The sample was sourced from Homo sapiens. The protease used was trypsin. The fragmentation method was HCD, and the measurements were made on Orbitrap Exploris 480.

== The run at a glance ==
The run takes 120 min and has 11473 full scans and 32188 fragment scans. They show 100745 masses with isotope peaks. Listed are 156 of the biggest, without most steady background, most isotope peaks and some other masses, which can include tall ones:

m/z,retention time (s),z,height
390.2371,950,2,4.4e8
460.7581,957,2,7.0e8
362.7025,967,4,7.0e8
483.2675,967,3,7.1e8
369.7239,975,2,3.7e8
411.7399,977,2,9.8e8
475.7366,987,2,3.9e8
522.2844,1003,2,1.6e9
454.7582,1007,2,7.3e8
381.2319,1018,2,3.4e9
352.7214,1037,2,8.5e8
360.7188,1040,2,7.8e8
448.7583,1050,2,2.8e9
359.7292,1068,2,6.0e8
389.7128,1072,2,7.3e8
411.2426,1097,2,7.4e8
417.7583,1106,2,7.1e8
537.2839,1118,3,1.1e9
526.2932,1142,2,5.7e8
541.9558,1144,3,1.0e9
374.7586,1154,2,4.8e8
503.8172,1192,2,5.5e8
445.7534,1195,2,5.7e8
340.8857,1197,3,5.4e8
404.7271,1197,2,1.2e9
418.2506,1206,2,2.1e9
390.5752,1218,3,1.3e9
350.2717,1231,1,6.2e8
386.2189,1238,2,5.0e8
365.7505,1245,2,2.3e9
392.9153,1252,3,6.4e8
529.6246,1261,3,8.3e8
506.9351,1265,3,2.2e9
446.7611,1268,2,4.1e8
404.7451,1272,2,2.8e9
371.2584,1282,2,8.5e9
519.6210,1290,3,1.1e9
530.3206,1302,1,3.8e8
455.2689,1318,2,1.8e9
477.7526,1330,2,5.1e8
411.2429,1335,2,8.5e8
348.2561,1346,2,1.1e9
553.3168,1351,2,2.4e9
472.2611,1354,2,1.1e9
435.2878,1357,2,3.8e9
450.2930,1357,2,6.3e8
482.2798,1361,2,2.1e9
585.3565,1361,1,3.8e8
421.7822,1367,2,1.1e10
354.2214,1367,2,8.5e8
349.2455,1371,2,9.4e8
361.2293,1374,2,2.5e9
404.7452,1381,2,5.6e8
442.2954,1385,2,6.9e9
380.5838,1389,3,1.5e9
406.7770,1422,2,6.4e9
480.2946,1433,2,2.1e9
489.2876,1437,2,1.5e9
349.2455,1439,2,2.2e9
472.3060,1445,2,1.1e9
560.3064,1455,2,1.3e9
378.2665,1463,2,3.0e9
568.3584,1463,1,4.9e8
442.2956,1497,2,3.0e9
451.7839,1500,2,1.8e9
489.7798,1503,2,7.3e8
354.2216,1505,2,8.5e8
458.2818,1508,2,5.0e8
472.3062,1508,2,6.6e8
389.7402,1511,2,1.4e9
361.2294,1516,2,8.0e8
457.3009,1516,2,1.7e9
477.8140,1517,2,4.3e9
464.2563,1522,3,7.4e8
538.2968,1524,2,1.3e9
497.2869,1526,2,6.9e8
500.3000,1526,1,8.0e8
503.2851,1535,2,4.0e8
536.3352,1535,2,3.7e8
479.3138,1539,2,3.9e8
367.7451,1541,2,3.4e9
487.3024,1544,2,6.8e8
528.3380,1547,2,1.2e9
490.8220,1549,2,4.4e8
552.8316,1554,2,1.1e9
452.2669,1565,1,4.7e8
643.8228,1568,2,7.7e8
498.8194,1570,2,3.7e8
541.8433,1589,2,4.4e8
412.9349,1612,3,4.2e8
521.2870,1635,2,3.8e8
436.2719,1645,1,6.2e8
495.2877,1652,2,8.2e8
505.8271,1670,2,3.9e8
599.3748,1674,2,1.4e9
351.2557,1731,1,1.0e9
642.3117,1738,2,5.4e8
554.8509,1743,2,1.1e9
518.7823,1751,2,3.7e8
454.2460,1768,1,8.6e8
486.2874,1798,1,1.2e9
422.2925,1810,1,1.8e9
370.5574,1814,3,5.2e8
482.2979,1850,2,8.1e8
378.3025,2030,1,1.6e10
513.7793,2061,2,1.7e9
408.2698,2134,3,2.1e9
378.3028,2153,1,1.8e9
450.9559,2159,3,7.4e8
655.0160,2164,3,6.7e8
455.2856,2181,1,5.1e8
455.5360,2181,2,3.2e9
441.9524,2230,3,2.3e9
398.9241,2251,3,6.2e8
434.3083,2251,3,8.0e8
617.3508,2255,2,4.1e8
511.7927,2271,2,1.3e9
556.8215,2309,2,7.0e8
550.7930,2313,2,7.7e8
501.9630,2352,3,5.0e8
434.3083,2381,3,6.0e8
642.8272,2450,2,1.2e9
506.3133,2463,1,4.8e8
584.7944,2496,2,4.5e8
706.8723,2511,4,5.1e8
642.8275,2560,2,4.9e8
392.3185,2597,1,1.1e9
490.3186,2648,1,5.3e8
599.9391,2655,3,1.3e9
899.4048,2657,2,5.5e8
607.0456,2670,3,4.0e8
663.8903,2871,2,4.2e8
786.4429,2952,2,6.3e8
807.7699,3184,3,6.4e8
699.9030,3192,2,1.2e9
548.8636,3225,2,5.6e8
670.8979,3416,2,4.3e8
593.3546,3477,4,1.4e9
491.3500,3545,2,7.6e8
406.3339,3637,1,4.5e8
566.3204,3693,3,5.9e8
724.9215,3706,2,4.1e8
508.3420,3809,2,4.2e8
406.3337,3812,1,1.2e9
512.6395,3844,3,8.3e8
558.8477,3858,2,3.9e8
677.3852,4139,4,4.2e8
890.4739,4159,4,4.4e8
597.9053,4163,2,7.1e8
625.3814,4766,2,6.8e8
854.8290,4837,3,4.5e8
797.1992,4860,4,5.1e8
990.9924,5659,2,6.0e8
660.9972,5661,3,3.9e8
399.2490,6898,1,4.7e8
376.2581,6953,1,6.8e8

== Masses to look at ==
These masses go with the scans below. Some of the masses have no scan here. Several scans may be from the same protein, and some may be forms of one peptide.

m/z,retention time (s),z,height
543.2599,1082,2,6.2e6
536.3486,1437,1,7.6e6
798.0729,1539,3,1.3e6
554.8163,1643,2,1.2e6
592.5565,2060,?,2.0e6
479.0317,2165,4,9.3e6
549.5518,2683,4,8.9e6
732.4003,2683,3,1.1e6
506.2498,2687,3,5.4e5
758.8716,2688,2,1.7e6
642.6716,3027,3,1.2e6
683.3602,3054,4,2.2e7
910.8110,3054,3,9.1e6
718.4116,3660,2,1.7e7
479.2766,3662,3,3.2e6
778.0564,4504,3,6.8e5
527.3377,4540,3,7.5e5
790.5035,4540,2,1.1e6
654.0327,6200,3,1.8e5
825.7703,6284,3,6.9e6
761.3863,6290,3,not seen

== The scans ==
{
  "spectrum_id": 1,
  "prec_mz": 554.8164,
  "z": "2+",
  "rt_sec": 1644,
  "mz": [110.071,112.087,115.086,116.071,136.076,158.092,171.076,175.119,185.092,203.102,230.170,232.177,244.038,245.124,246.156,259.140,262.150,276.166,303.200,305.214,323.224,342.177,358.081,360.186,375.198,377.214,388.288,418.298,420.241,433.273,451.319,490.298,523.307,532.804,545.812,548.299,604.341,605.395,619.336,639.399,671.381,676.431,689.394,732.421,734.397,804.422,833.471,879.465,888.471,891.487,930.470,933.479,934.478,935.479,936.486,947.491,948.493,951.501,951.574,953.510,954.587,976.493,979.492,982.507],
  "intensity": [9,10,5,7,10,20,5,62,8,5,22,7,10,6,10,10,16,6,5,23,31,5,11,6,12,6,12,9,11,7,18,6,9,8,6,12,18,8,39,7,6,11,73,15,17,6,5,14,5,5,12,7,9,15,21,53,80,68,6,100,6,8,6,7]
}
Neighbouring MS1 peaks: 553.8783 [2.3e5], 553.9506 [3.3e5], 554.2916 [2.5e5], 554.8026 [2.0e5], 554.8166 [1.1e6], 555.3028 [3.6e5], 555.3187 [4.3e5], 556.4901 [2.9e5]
Fragment ions:
175.12	y1
276.17	y2
377.21	y3
490.30	y4
689.39	y6
420.24	b1
548.30	b2
619.34	b3
732.42	b4
833.47	b5
158.09	y1-NH3
259.14	y2-NH3
360.19	y3-NH3
671.38	y6-H2O
545.81	parent-H2O²⁺
112.09	imm R-NH3
305.21	intact tag
Suggested sequence: (+304.21)-DQAITTR
How sure: 90%
Alternatives: none close
Source protein: Macrophage-expressed gene 1 protein (MPEG1, Q2M385)

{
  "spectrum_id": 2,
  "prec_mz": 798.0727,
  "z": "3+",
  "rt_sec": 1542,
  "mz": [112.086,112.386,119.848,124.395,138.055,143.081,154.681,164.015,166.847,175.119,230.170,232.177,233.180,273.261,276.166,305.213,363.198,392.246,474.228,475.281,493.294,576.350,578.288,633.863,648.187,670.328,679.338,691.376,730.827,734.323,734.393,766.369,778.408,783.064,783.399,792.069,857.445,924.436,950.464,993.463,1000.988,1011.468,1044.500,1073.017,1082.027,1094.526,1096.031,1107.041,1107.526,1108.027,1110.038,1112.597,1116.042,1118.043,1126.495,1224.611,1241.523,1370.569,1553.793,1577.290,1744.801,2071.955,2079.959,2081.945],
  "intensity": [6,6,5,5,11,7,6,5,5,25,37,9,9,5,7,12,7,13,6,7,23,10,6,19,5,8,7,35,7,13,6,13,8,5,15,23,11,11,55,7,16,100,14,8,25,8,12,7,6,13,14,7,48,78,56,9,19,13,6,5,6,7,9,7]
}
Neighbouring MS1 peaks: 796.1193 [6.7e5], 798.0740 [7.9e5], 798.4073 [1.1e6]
Fragment ions:
175.12	y1
276.17	y2
363.20	y3
578.29	y5
679.34	y6
766.37	y7
924.44	y9
1011.47	y10
1126.50	y11
1241.52	y12
1370.57	y13
950.46	y15²⁺
1000.99	y16²⁺
392.25	b1
493.29	b2
576.35	b5²⁺
633.86	b6²⁺
691.38	b7²⁺
778.41	b9²⁺
857.45	b11²⁺
474.23	y4-NH3
993.46	y10-H2O
475.28	b2-H2O
792.07	parent-H2O³⁺
112.09	imm R-NH3
305.21	intact tag
Suggested sequence: (+304.21)-STPK(+304.21)EDDSSASTSQSTR
How sure: 99%
Alternatives: none close
Source protein: Eukaryotic translation initiation factor 4B (EIF4B, P23588)

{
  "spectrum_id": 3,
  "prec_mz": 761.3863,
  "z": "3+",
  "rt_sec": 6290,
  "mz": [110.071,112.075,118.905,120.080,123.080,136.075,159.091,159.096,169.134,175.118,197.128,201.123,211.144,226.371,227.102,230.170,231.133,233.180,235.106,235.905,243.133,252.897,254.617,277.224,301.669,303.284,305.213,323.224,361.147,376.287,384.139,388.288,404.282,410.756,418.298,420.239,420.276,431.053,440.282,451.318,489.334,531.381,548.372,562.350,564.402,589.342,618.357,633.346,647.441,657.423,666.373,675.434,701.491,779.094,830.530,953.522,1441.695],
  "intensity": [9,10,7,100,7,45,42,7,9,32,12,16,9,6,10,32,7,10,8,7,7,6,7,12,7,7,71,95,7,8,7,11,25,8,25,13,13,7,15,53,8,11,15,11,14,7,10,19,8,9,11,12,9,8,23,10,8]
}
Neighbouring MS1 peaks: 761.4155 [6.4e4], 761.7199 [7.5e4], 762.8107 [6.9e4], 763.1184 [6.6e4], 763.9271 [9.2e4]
Fragment ions: none made
Suggested sequence: unassigned

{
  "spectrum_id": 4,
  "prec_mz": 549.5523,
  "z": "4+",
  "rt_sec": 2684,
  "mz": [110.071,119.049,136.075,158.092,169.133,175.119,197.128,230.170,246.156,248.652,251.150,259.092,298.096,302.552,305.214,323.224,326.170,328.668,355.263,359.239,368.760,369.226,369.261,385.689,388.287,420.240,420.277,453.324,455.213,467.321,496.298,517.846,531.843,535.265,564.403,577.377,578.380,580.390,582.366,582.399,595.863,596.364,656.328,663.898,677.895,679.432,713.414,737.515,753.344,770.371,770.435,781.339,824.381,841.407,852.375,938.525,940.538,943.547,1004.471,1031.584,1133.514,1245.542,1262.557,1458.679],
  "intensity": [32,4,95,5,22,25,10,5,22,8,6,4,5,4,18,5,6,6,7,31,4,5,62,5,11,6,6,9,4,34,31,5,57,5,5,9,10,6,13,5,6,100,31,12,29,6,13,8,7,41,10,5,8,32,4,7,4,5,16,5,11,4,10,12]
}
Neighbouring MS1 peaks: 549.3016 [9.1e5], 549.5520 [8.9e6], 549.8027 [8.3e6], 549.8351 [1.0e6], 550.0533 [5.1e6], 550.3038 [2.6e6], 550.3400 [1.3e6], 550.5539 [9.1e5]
Fragment ions:
175.12	y1
246.16	y2
359.24	y3
496.30	y4
248.65	y4²⁺
656.33	y5
328.67	y5²⁺
770.37	y6
385.69	y6²⁺
841.41	y7
1004.47	y8
1133.51	y9
1262.56	y10
1458.68	y12
737.52	b1
369.26	b1²⁺
467.32	b3²⁺
531.84	b4²⁺
596.36	b5²⁺
677.90	b6²⁺
713.41	b7²⁺
770.44	b8²⁺
158.09	y1-NH3
753.34	y6-NH3
824.38	y7-NH3
169.13	internal PV-CO
197.13	internal PV
251.15	internal HL
259.09	internal EE
298.10	internal C(+57.02)H
326.17	internal PVE
455.21	internal PVEE
110.07	imm H
136.08	imm Y
305.21	intact tag
Suggested sequence: (+304.21)-K(+304.21)PVEEYANC(+57.02)HLAR
How sure: 99%
Alternatives: none close
Source protein: Serotransferrin (TF, P02787)

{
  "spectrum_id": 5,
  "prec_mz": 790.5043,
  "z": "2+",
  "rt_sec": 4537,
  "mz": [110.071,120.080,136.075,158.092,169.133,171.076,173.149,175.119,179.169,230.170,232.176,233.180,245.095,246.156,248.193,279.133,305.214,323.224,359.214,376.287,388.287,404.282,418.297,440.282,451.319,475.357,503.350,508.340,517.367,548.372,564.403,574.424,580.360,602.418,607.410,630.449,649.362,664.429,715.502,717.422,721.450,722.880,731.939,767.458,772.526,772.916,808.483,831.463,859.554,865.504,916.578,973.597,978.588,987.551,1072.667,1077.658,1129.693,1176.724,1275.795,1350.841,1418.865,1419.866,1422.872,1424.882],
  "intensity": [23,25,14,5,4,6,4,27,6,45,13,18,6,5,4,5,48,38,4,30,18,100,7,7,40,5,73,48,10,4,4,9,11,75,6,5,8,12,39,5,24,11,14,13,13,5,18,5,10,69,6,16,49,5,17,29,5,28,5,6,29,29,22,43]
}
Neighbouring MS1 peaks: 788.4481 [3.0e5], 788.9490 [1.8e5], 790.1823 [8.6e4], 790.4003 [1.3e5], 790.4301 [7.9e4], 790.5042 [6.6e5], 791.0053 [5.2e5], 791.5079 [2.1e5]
Fragment ions:
451.32	y1
508.34	y2
607.41	y3
664.43	y4
721.45	y5
808.48	y6
865.50	y7
978.59	y8
1077.66	y9
1176.72	y10
404.28	b1
503.35	b2
602.42	b3
715.50	b4
772.53	b5
859.55	b6
916.58	b7
973.60	b8
1072.67	b9
1129.69	b10
376.29	a1
475.36	a2
574.42	a3
305.21	intact tag
Suggested sequence: (+304.21)-VVVLGSGGVGK(+304.21)
How sure: 99%
Alternatives: none close
Source protein: Ras-related protein Rap-2a (RAP2A, P10114) (or a close relative)

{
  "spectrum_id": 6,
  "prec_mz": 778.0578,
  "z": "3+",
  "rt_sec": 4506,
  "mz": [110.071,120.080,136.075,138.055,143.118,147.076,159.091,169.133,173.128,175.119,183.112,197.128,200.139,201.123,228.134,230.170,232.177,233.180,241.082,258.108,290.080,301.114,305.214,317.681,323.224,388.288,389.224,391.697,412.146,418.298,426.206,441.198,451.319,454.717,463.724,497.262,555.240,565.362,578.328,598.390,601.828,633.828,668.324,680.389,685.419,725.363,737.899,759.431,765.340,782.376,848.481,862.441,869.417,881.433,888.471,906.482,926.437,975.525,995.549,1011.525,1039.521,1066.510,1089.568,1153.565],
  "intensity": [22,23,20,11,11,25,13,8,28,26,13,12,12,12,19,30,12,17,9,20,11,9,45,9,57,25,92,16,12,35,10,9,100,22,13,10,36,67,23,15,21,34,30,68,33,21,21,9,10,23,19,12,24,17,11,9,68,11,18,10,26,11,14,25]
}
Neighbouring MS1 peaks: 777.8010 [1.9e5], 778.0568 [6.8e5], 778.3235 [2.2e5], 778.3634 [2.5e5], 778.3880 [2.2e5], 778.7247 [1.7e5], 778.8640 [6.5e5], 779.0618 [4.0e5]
Fragment ions:
451.32	y1
565.36	y2
680.39	y3
389.22	y4²⁺
906.48	y5
1066.51	y6
418.30	b1
578.33	b2
725.36	b3
869.42	b5
926.44	b6
1039.52	b7
1153.57	b8
759.43	y4-H2O
888.47	y5-H2O
862.44	b6-CH4SO
975.53	b7-CH4SO
1089.57	b8-CH4SO
1011.53	a7
200.14	internal LN-CO
228.13	internal LN
290.08	internal C(+57.02)E
305.21	intact tag
Suggested sequence: (+304.21)-LC(+57.02)M(+15.99)GSGLNLC(+57.02)EPN(+0.98)NK(+304.21)
How sure: 98%
Alternatives: none close
Source protein: Serotransferrin (TF, P02787)

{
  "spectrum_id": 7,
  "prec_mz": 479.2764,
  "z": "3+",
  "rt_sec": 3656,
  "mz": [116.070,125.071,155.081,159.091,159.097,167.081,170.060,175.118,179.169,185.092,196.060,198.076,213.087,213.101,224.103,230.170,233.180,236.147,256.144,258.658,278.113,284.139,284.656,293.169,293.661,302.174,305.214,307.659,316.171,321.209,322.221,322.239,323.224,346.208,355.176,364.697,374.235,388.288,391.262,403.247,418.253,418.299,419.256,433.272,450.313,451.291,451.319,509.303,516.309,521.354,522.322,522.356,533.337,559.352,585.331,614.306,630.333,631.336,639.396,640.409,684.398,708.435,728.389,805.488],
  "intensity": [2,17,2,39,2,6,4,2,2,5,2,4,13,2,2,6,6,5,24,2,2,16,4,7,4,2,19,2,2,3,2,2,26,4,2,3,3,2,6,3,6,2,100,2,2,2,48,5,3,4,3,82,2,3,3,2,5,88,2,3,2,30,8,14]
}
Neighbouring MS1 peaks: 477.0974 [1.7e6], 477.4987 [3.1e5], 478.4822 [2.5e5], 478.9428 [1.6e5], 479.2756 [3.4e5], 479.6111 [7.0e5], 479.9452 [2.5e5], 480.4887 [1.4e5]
Fragment ions:
451.32	y1
522.36	y2
708.44	y3
805.49	y4
403.25	y4²⁺
419.26	b1
516.31	b2
631.34	b3
728.39	b4
346.21	y3-NH3²⁺
614.31	b3-NH3
391.26	a1
185.09	internal PD-CO
213.09	internal PD
256.14	internal PW-CO
284.14	internal PW
355.18	internal PWA
159.09	imm W
305.21	intact tag
Suggested sequence: (+304.21)-NPDPWAK(+304.21)
How sure: 99%
Alternatives: none close
Source protein: Serotransferrin (TF, P02787)

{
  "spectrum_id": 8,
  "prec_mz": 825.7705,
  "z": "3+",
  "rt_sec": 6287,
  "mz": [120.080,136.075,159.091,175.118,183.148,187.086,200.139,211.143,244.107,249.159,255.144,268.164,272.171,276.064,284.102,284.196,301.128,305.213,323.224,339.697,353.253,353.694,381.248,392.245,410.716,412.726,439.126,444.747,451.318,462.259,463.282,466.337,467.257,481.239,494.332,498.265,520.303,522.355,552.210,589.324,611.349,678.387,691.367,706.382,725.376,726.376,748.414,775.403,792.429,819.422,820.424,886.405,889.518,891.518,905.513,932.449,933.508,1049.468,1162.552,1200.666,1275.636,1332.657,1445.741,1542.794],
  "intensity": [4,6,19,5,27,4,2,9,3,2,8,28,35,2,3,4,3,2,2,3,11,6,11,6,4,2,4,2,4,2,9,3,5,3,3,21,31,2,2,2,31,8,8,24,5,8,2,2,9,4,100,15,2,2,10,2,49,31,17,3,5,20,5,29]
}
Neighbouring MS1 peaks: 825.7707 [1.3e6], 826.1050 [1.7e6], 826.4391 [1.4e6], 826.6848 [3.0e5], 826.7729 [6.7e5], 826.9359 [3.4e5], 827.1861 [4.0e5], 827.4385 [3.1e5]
Fragment ions:
175.12	y1
272.17	y2
498.27	y4
611.35	y5
726.38	y6
886.41	y7
1049.47	y8
1162.55	y9
1275.64	y10
1332.66	y11
1445.74	y12
1542.79	y13
392.25	b1
463.28	b2
520.30	b3
706.38	b4
820.42	b5
933.51	b6
1200.67	b9
255.14	y2-NH3
481.24	y4-NH3
678.39	a4
792.43	a5
905.51	a6
183.15	internal IP-CO
211.14	internal IP
244.11	internal GW
268.16	internal PIG
276.06	internal C(+57.02)D
284.20	internal IGL
301.13	internal WN
381.25	internal IPIG
439.13	internal YC(+57.02)D
494.33	internal PIGLL
552.21	internal LYC(+57.02)D
136.08	imm Y
159.09	imm W
305.21	intact tag
Suggested sequence: (+304.21)-SAGWNIPIGLLYC(+57.02)DLPEPR
How sure: 99%
Alternatives: none close
Source protein: Serotransferrin (TF, P02787)

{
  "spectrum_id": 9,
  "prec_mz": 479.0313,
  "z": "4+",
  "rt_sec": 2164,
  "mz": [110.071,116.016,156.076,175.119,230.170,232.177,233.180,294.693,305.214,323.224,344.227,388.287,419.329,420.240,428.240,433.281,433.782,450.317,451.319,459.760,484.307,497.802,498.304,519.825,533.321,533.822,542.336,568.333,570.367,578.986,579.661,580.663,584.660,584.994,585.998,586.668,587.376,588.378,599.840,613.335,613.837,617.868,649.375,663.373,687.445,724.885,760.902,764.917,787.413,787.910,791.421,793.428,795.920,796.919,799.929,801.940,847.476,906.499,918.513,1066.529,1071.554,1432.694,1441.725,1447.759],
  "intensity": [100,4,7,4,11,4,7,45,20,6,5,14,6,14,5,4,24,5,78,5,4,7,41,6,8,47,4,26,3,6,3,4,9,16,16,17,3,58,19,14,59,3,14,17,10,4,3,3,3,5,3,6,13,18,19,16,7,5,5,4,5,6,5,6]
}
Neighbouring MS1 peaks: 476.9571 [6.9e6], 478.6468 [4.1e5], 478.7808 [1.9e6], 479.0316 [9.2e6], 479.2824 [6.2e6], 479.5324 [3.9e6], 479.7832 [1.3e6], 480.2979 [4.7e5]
Fragment ions: none made
Suggested sequence: no peptide assigned

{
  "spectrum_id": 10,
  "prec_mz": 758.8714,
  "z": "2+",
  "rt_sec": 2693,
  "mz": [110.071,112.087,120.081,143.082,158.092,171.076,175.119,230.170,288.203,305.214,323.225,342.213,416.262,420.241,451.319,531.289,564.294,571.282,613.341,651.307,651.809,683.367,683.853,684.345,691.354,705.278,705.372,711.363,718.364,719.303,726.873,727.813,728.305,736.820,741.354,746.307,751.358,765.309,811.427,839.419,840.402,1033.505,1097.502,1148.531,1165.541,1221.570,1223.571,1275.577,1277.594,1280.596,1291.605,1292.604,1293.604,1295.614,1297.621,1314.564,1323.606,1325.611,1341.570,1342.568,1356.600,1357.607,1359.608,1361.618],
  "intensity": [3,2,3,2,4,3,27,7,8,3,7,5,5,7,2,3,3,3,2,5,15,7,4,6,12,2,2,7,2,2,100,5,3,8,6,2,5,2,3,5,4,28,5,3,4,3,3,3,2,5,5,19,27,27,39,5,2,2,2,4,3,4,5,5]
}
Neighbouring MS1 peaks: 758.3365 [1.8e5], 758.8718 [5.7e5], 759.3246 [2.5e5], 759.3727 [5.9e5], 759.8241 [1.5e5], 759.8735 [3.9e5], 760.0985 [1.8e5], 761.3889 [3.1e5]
Fragment ions:
175.12	y1
288.20	y2
416.26	y3
531.29	y4
1097.50	y9
420.24	b1
564.29	b3
711.36	b4
839.42	b5
158.09	y1-NH3
1033.51	y9-CH4SO
1165.54	b8-CH4SO
1325.61	b9-NH3
683.37	a4
811.43	a5
726.87	parent-CH4SO²⁺
112.09	imm R-NH3
120.08	imm F
305.21	intact tag
Suggested sequence: (+304.21)-DSGFQM(+15.99)N(+0.98)QLR
How sure: 85%
Alternatives: anything else (confidence 15%)
Source protein: Serotransferrin (TF, P02787)

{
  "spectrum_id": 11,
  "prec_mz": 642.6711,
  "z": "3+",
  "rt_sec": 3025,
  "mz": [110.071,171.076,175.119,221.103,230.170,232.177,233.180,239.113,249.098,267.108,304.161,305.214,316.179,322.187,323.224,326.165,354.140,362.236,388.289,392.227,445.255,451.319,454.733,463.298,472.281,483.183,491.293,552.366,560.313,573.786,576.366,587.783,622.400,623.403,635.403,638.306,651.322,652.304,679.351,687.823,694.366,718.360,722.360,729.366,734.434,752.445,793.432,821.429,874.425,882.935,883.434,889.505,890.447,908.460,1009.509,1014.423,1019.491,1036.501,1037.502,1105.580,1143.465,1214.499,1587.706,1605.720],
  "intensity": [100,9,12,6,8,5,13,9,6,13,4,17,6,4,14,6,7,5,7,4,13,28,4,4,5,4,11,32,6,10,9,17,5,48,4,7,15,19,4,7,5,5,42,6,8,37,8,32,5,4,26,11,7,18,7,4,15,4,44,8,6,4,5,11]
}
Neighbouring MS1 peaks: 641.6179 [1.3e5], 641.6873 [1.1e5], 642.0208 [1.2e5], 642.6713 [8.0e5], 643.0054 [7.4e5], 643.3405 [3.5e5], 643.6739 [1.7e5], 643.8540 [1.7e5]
Fragment ions:
451.32	y1
552.37	y2
623.40	y3
752.45	y4
889.51	y5
445.26	y5²⁺
1105.58	y7
718.36	y10²⁺
491.29	b1
651.32	b2
722.36	b3
821.43	b4
908.46	b5
1037.50	b6
587.78	b7²⁺
652.30	b8²⁺
687.82	b9²⁺
734.43	y4-H2O
890.45	b5-H2O
1019.49	b6-H2O
463.30	a1
694.37	a3
793.43	a4
1009.51	a6
239.11	internal EH-CO
249.10	internal EH-H2O
267.11	internal EH
354.14	internal SEH
483.18	internal SEHE
110.07	imm H
305.21	intact tag
Suggested sequence: (+304.21)-WC(+57.02)AVSEHEATK(+304.21)
How sure: 99%
Alternatives: none close
Source protein: Serotransferrin (TF, P02787)

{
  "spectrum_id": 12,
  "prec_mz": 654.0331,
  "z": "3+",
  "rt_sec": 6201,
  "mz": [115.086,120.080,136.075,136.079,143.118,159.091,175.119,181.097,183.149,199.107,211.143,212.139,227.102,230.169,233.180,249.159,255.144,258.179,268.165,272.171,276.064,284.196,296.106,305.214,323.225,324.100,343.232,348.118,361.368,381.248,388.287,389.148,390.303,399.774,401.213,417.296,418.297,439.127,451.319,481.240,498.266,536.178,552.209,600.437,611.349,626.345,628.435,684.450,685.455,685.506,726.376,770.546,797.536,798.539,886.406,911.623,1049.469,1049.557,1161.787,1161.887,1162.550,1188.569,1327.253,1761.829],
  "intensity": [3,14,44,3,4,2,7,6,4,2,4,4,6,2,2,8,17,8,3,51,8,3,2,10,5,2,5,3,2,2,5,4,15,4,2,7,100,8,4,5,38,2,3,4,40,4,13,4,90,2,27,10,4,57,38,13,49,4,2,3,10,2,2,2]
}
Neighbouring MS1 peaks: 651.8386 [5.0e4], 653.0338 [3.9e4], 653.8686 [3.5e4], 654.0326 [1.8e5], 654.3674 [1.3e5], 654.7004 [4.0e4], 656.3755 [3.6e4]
Against scan 8, the neutral mass is about 515.21 Da lighter. Recurring here: that scan's y1, y2, y4, y5, y6, y7, y8 and y9. Shifted by that mass: that scan's b6 to 418.30 (b1 here), b9 to 685.46 (b4 here).
Fragment ions:
175.12	y1
272.17	y2
401.21	y3
498.27	y4
611.35	y5
726.38	y6
886.41	y7
1049.47	y8
1162.55	y9
418.30	b1
628.44	b3
685.46	b4
798.54	b5
911.62	b6
255.14	y2-NH3
481.24	y4-NH3
390.30	a1
600.44	a3
770.55	a5
183.15	internal PI-CO
199.11	internal PE-CO
211.14	internal PI
227.10	internal PE
268.17	internal PIG
276.06	internal C(+57.02)D
284.20	internal IGL
296.11	internal YC(+57.02)-CO
324.10	internal YC(+57.02)
381.25	internal PIGL
389.15	internal C(+57.02)DL
439.13	internal YC(+57.02)D
552.21	internal LYC(+57.02)D
136.08	imm Y
305.21	intact tag
Suggested sequence: (+304.21)-IPIGLLYC(+57.02)DLPEPR
How sure: 99%
Alternatives: none close
Source protein: Serotransferrin (TF, P02787)

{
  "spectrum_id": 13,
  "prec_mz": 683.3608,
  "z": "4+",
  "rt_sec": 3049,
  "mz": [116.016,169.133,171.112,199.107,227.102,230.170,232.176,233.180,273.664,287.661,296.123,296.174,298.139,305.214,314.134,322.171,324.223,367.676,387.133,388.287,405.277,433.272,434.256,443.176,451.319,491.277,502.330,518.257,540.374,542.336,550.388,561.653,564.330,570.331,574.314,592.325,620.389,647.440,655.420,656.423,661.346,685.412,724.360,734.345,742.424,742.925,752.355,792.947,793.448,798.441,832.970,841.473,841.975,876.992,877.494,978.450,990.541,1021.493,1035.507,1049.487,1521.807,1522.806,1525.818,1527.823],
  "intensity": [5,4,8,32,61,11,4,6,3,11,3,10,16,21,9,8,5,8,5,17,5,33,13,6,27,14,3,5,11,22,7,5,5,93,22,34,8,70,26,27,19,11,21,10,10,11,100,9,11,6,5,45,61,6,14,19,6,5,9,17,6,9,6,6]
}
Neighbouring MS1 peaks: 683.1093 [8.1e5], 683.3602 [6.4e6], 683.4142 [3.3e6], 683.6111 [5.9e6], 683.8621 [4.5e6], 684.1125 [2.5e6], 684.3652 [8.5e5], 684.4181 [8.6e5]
Fragment ions:
451.32	y1
550.39	y2
647.44	y3
324.22	y3²⁺
540.37	y4²⁺
620.39	y5²⁺
742.42	y7²⁺
792.95	y8²⁺
841.47	y9²⁺
876.99	y10²⁺
434.26	b1
491.28	b2
592.33	b3
752.36	b4
978.45	b6
1049.49	b7
574.31	b3-H2O
734.35	b4-H2O
564.33	a3
724.36	a4
1021.49	a7
296.12	internal PTD-H2O
298.14	internal PEA
314.13	internal PTD
387.13	internal C(+57.02)PE
443.18	internal PTDE
1035.51	internal PTDEC(+57.02)K(+304.21)
305.21	intact tag
742.93	y7²⁺ iso1
793.45	y8²⁺ iso1
841.98	y9²⁺ iso1
Suggested sequence: (+304.21)-EGTC(+57.02)PEAPTDEC(+57.02)K(+304.21)PVK(+304.21)
How sure: 99%
Alternatives: none close
Source protein: Serotransferrin (TF, P02787)

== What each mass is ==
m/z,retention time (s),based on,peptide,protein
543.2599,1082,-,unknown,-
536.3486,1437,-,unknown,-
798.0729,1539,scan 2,(+304.21)-STPK(+304.21)EDDSSASTSQSTR,EIF4B
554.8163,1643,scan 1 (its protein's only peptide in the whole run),(+304.21)-DQAITTR,MPEG1 (rests on one peptide)
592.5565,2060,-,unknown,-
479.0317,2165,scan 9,unknown,-
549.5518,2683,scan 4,(+304.21)-K(+304.21)PVEEYANC(+57.02)HLAR,TF
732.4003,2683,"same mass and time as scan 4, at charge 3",(+304.21)-K(+304.21)PVEEYANC(+57.02)HLAR,TF
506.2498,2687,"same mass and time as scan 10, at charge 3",(+304.21)-DSGFQM(+15.99)N(+0.98)QLR,TF
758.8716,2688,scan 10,(+304.21)-DSGFQM(+15.99)N(+0.98)QLR,TF
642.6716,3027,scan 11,(+304.21)-WC(+57.02)AVSEHEATK(+304.21),TF
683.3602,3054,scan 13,(+304.21)-EGTC(+57.02)PEAPTDEC(+57.02)K(+304.21)PVK(+304.21),TF
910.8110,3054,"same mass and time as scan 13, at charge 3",(+304.21)-EGTC(+57.02)PEAPTDEC(+57.02)K(+304.21)PVK(+304.21),TF
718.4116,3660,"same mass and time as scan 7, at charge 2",(+304.21)-NPDPWAK(+304.21),TF
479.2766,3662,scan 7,(+304.21)-NPDPWAK(+304.21),TF
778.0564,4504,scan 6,(+304.21)-LC(+57.02)M(+15.99)GSGLNLC(+57.02)EPN(+0.98)NK(+304.21),TF
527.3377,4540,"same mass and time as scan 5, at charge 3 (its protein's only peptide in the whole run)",(+304.21)-VVVLGSGGVGK(+304.21),RAP2A (or a close relative) (rests on one peptide)
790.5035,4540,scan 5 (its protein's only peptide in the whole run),(+304.21)-VVVLGSGGVGK(+304.21),RAP2A (or a close relative) (rests on one peptide)
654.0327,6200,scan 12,(+304.21)-IPIGLLYC(+57.02)DLPEPR,TF
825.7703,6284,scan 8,(+304.21)-SAGWNIPIGLLYC(+57.02)DLPEPR,TF
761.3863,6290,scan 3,unknown,-

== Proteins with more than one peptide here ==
- Scans 4, 6, 7, 8, 10, 11, 12 and 13: 8 peptides of Serotransferrin (TF, P02787). These scans cover residues 27-37, 123-132, 144-162, 347-362, 516-530, 565-571 and 588-600 of its 698 residues.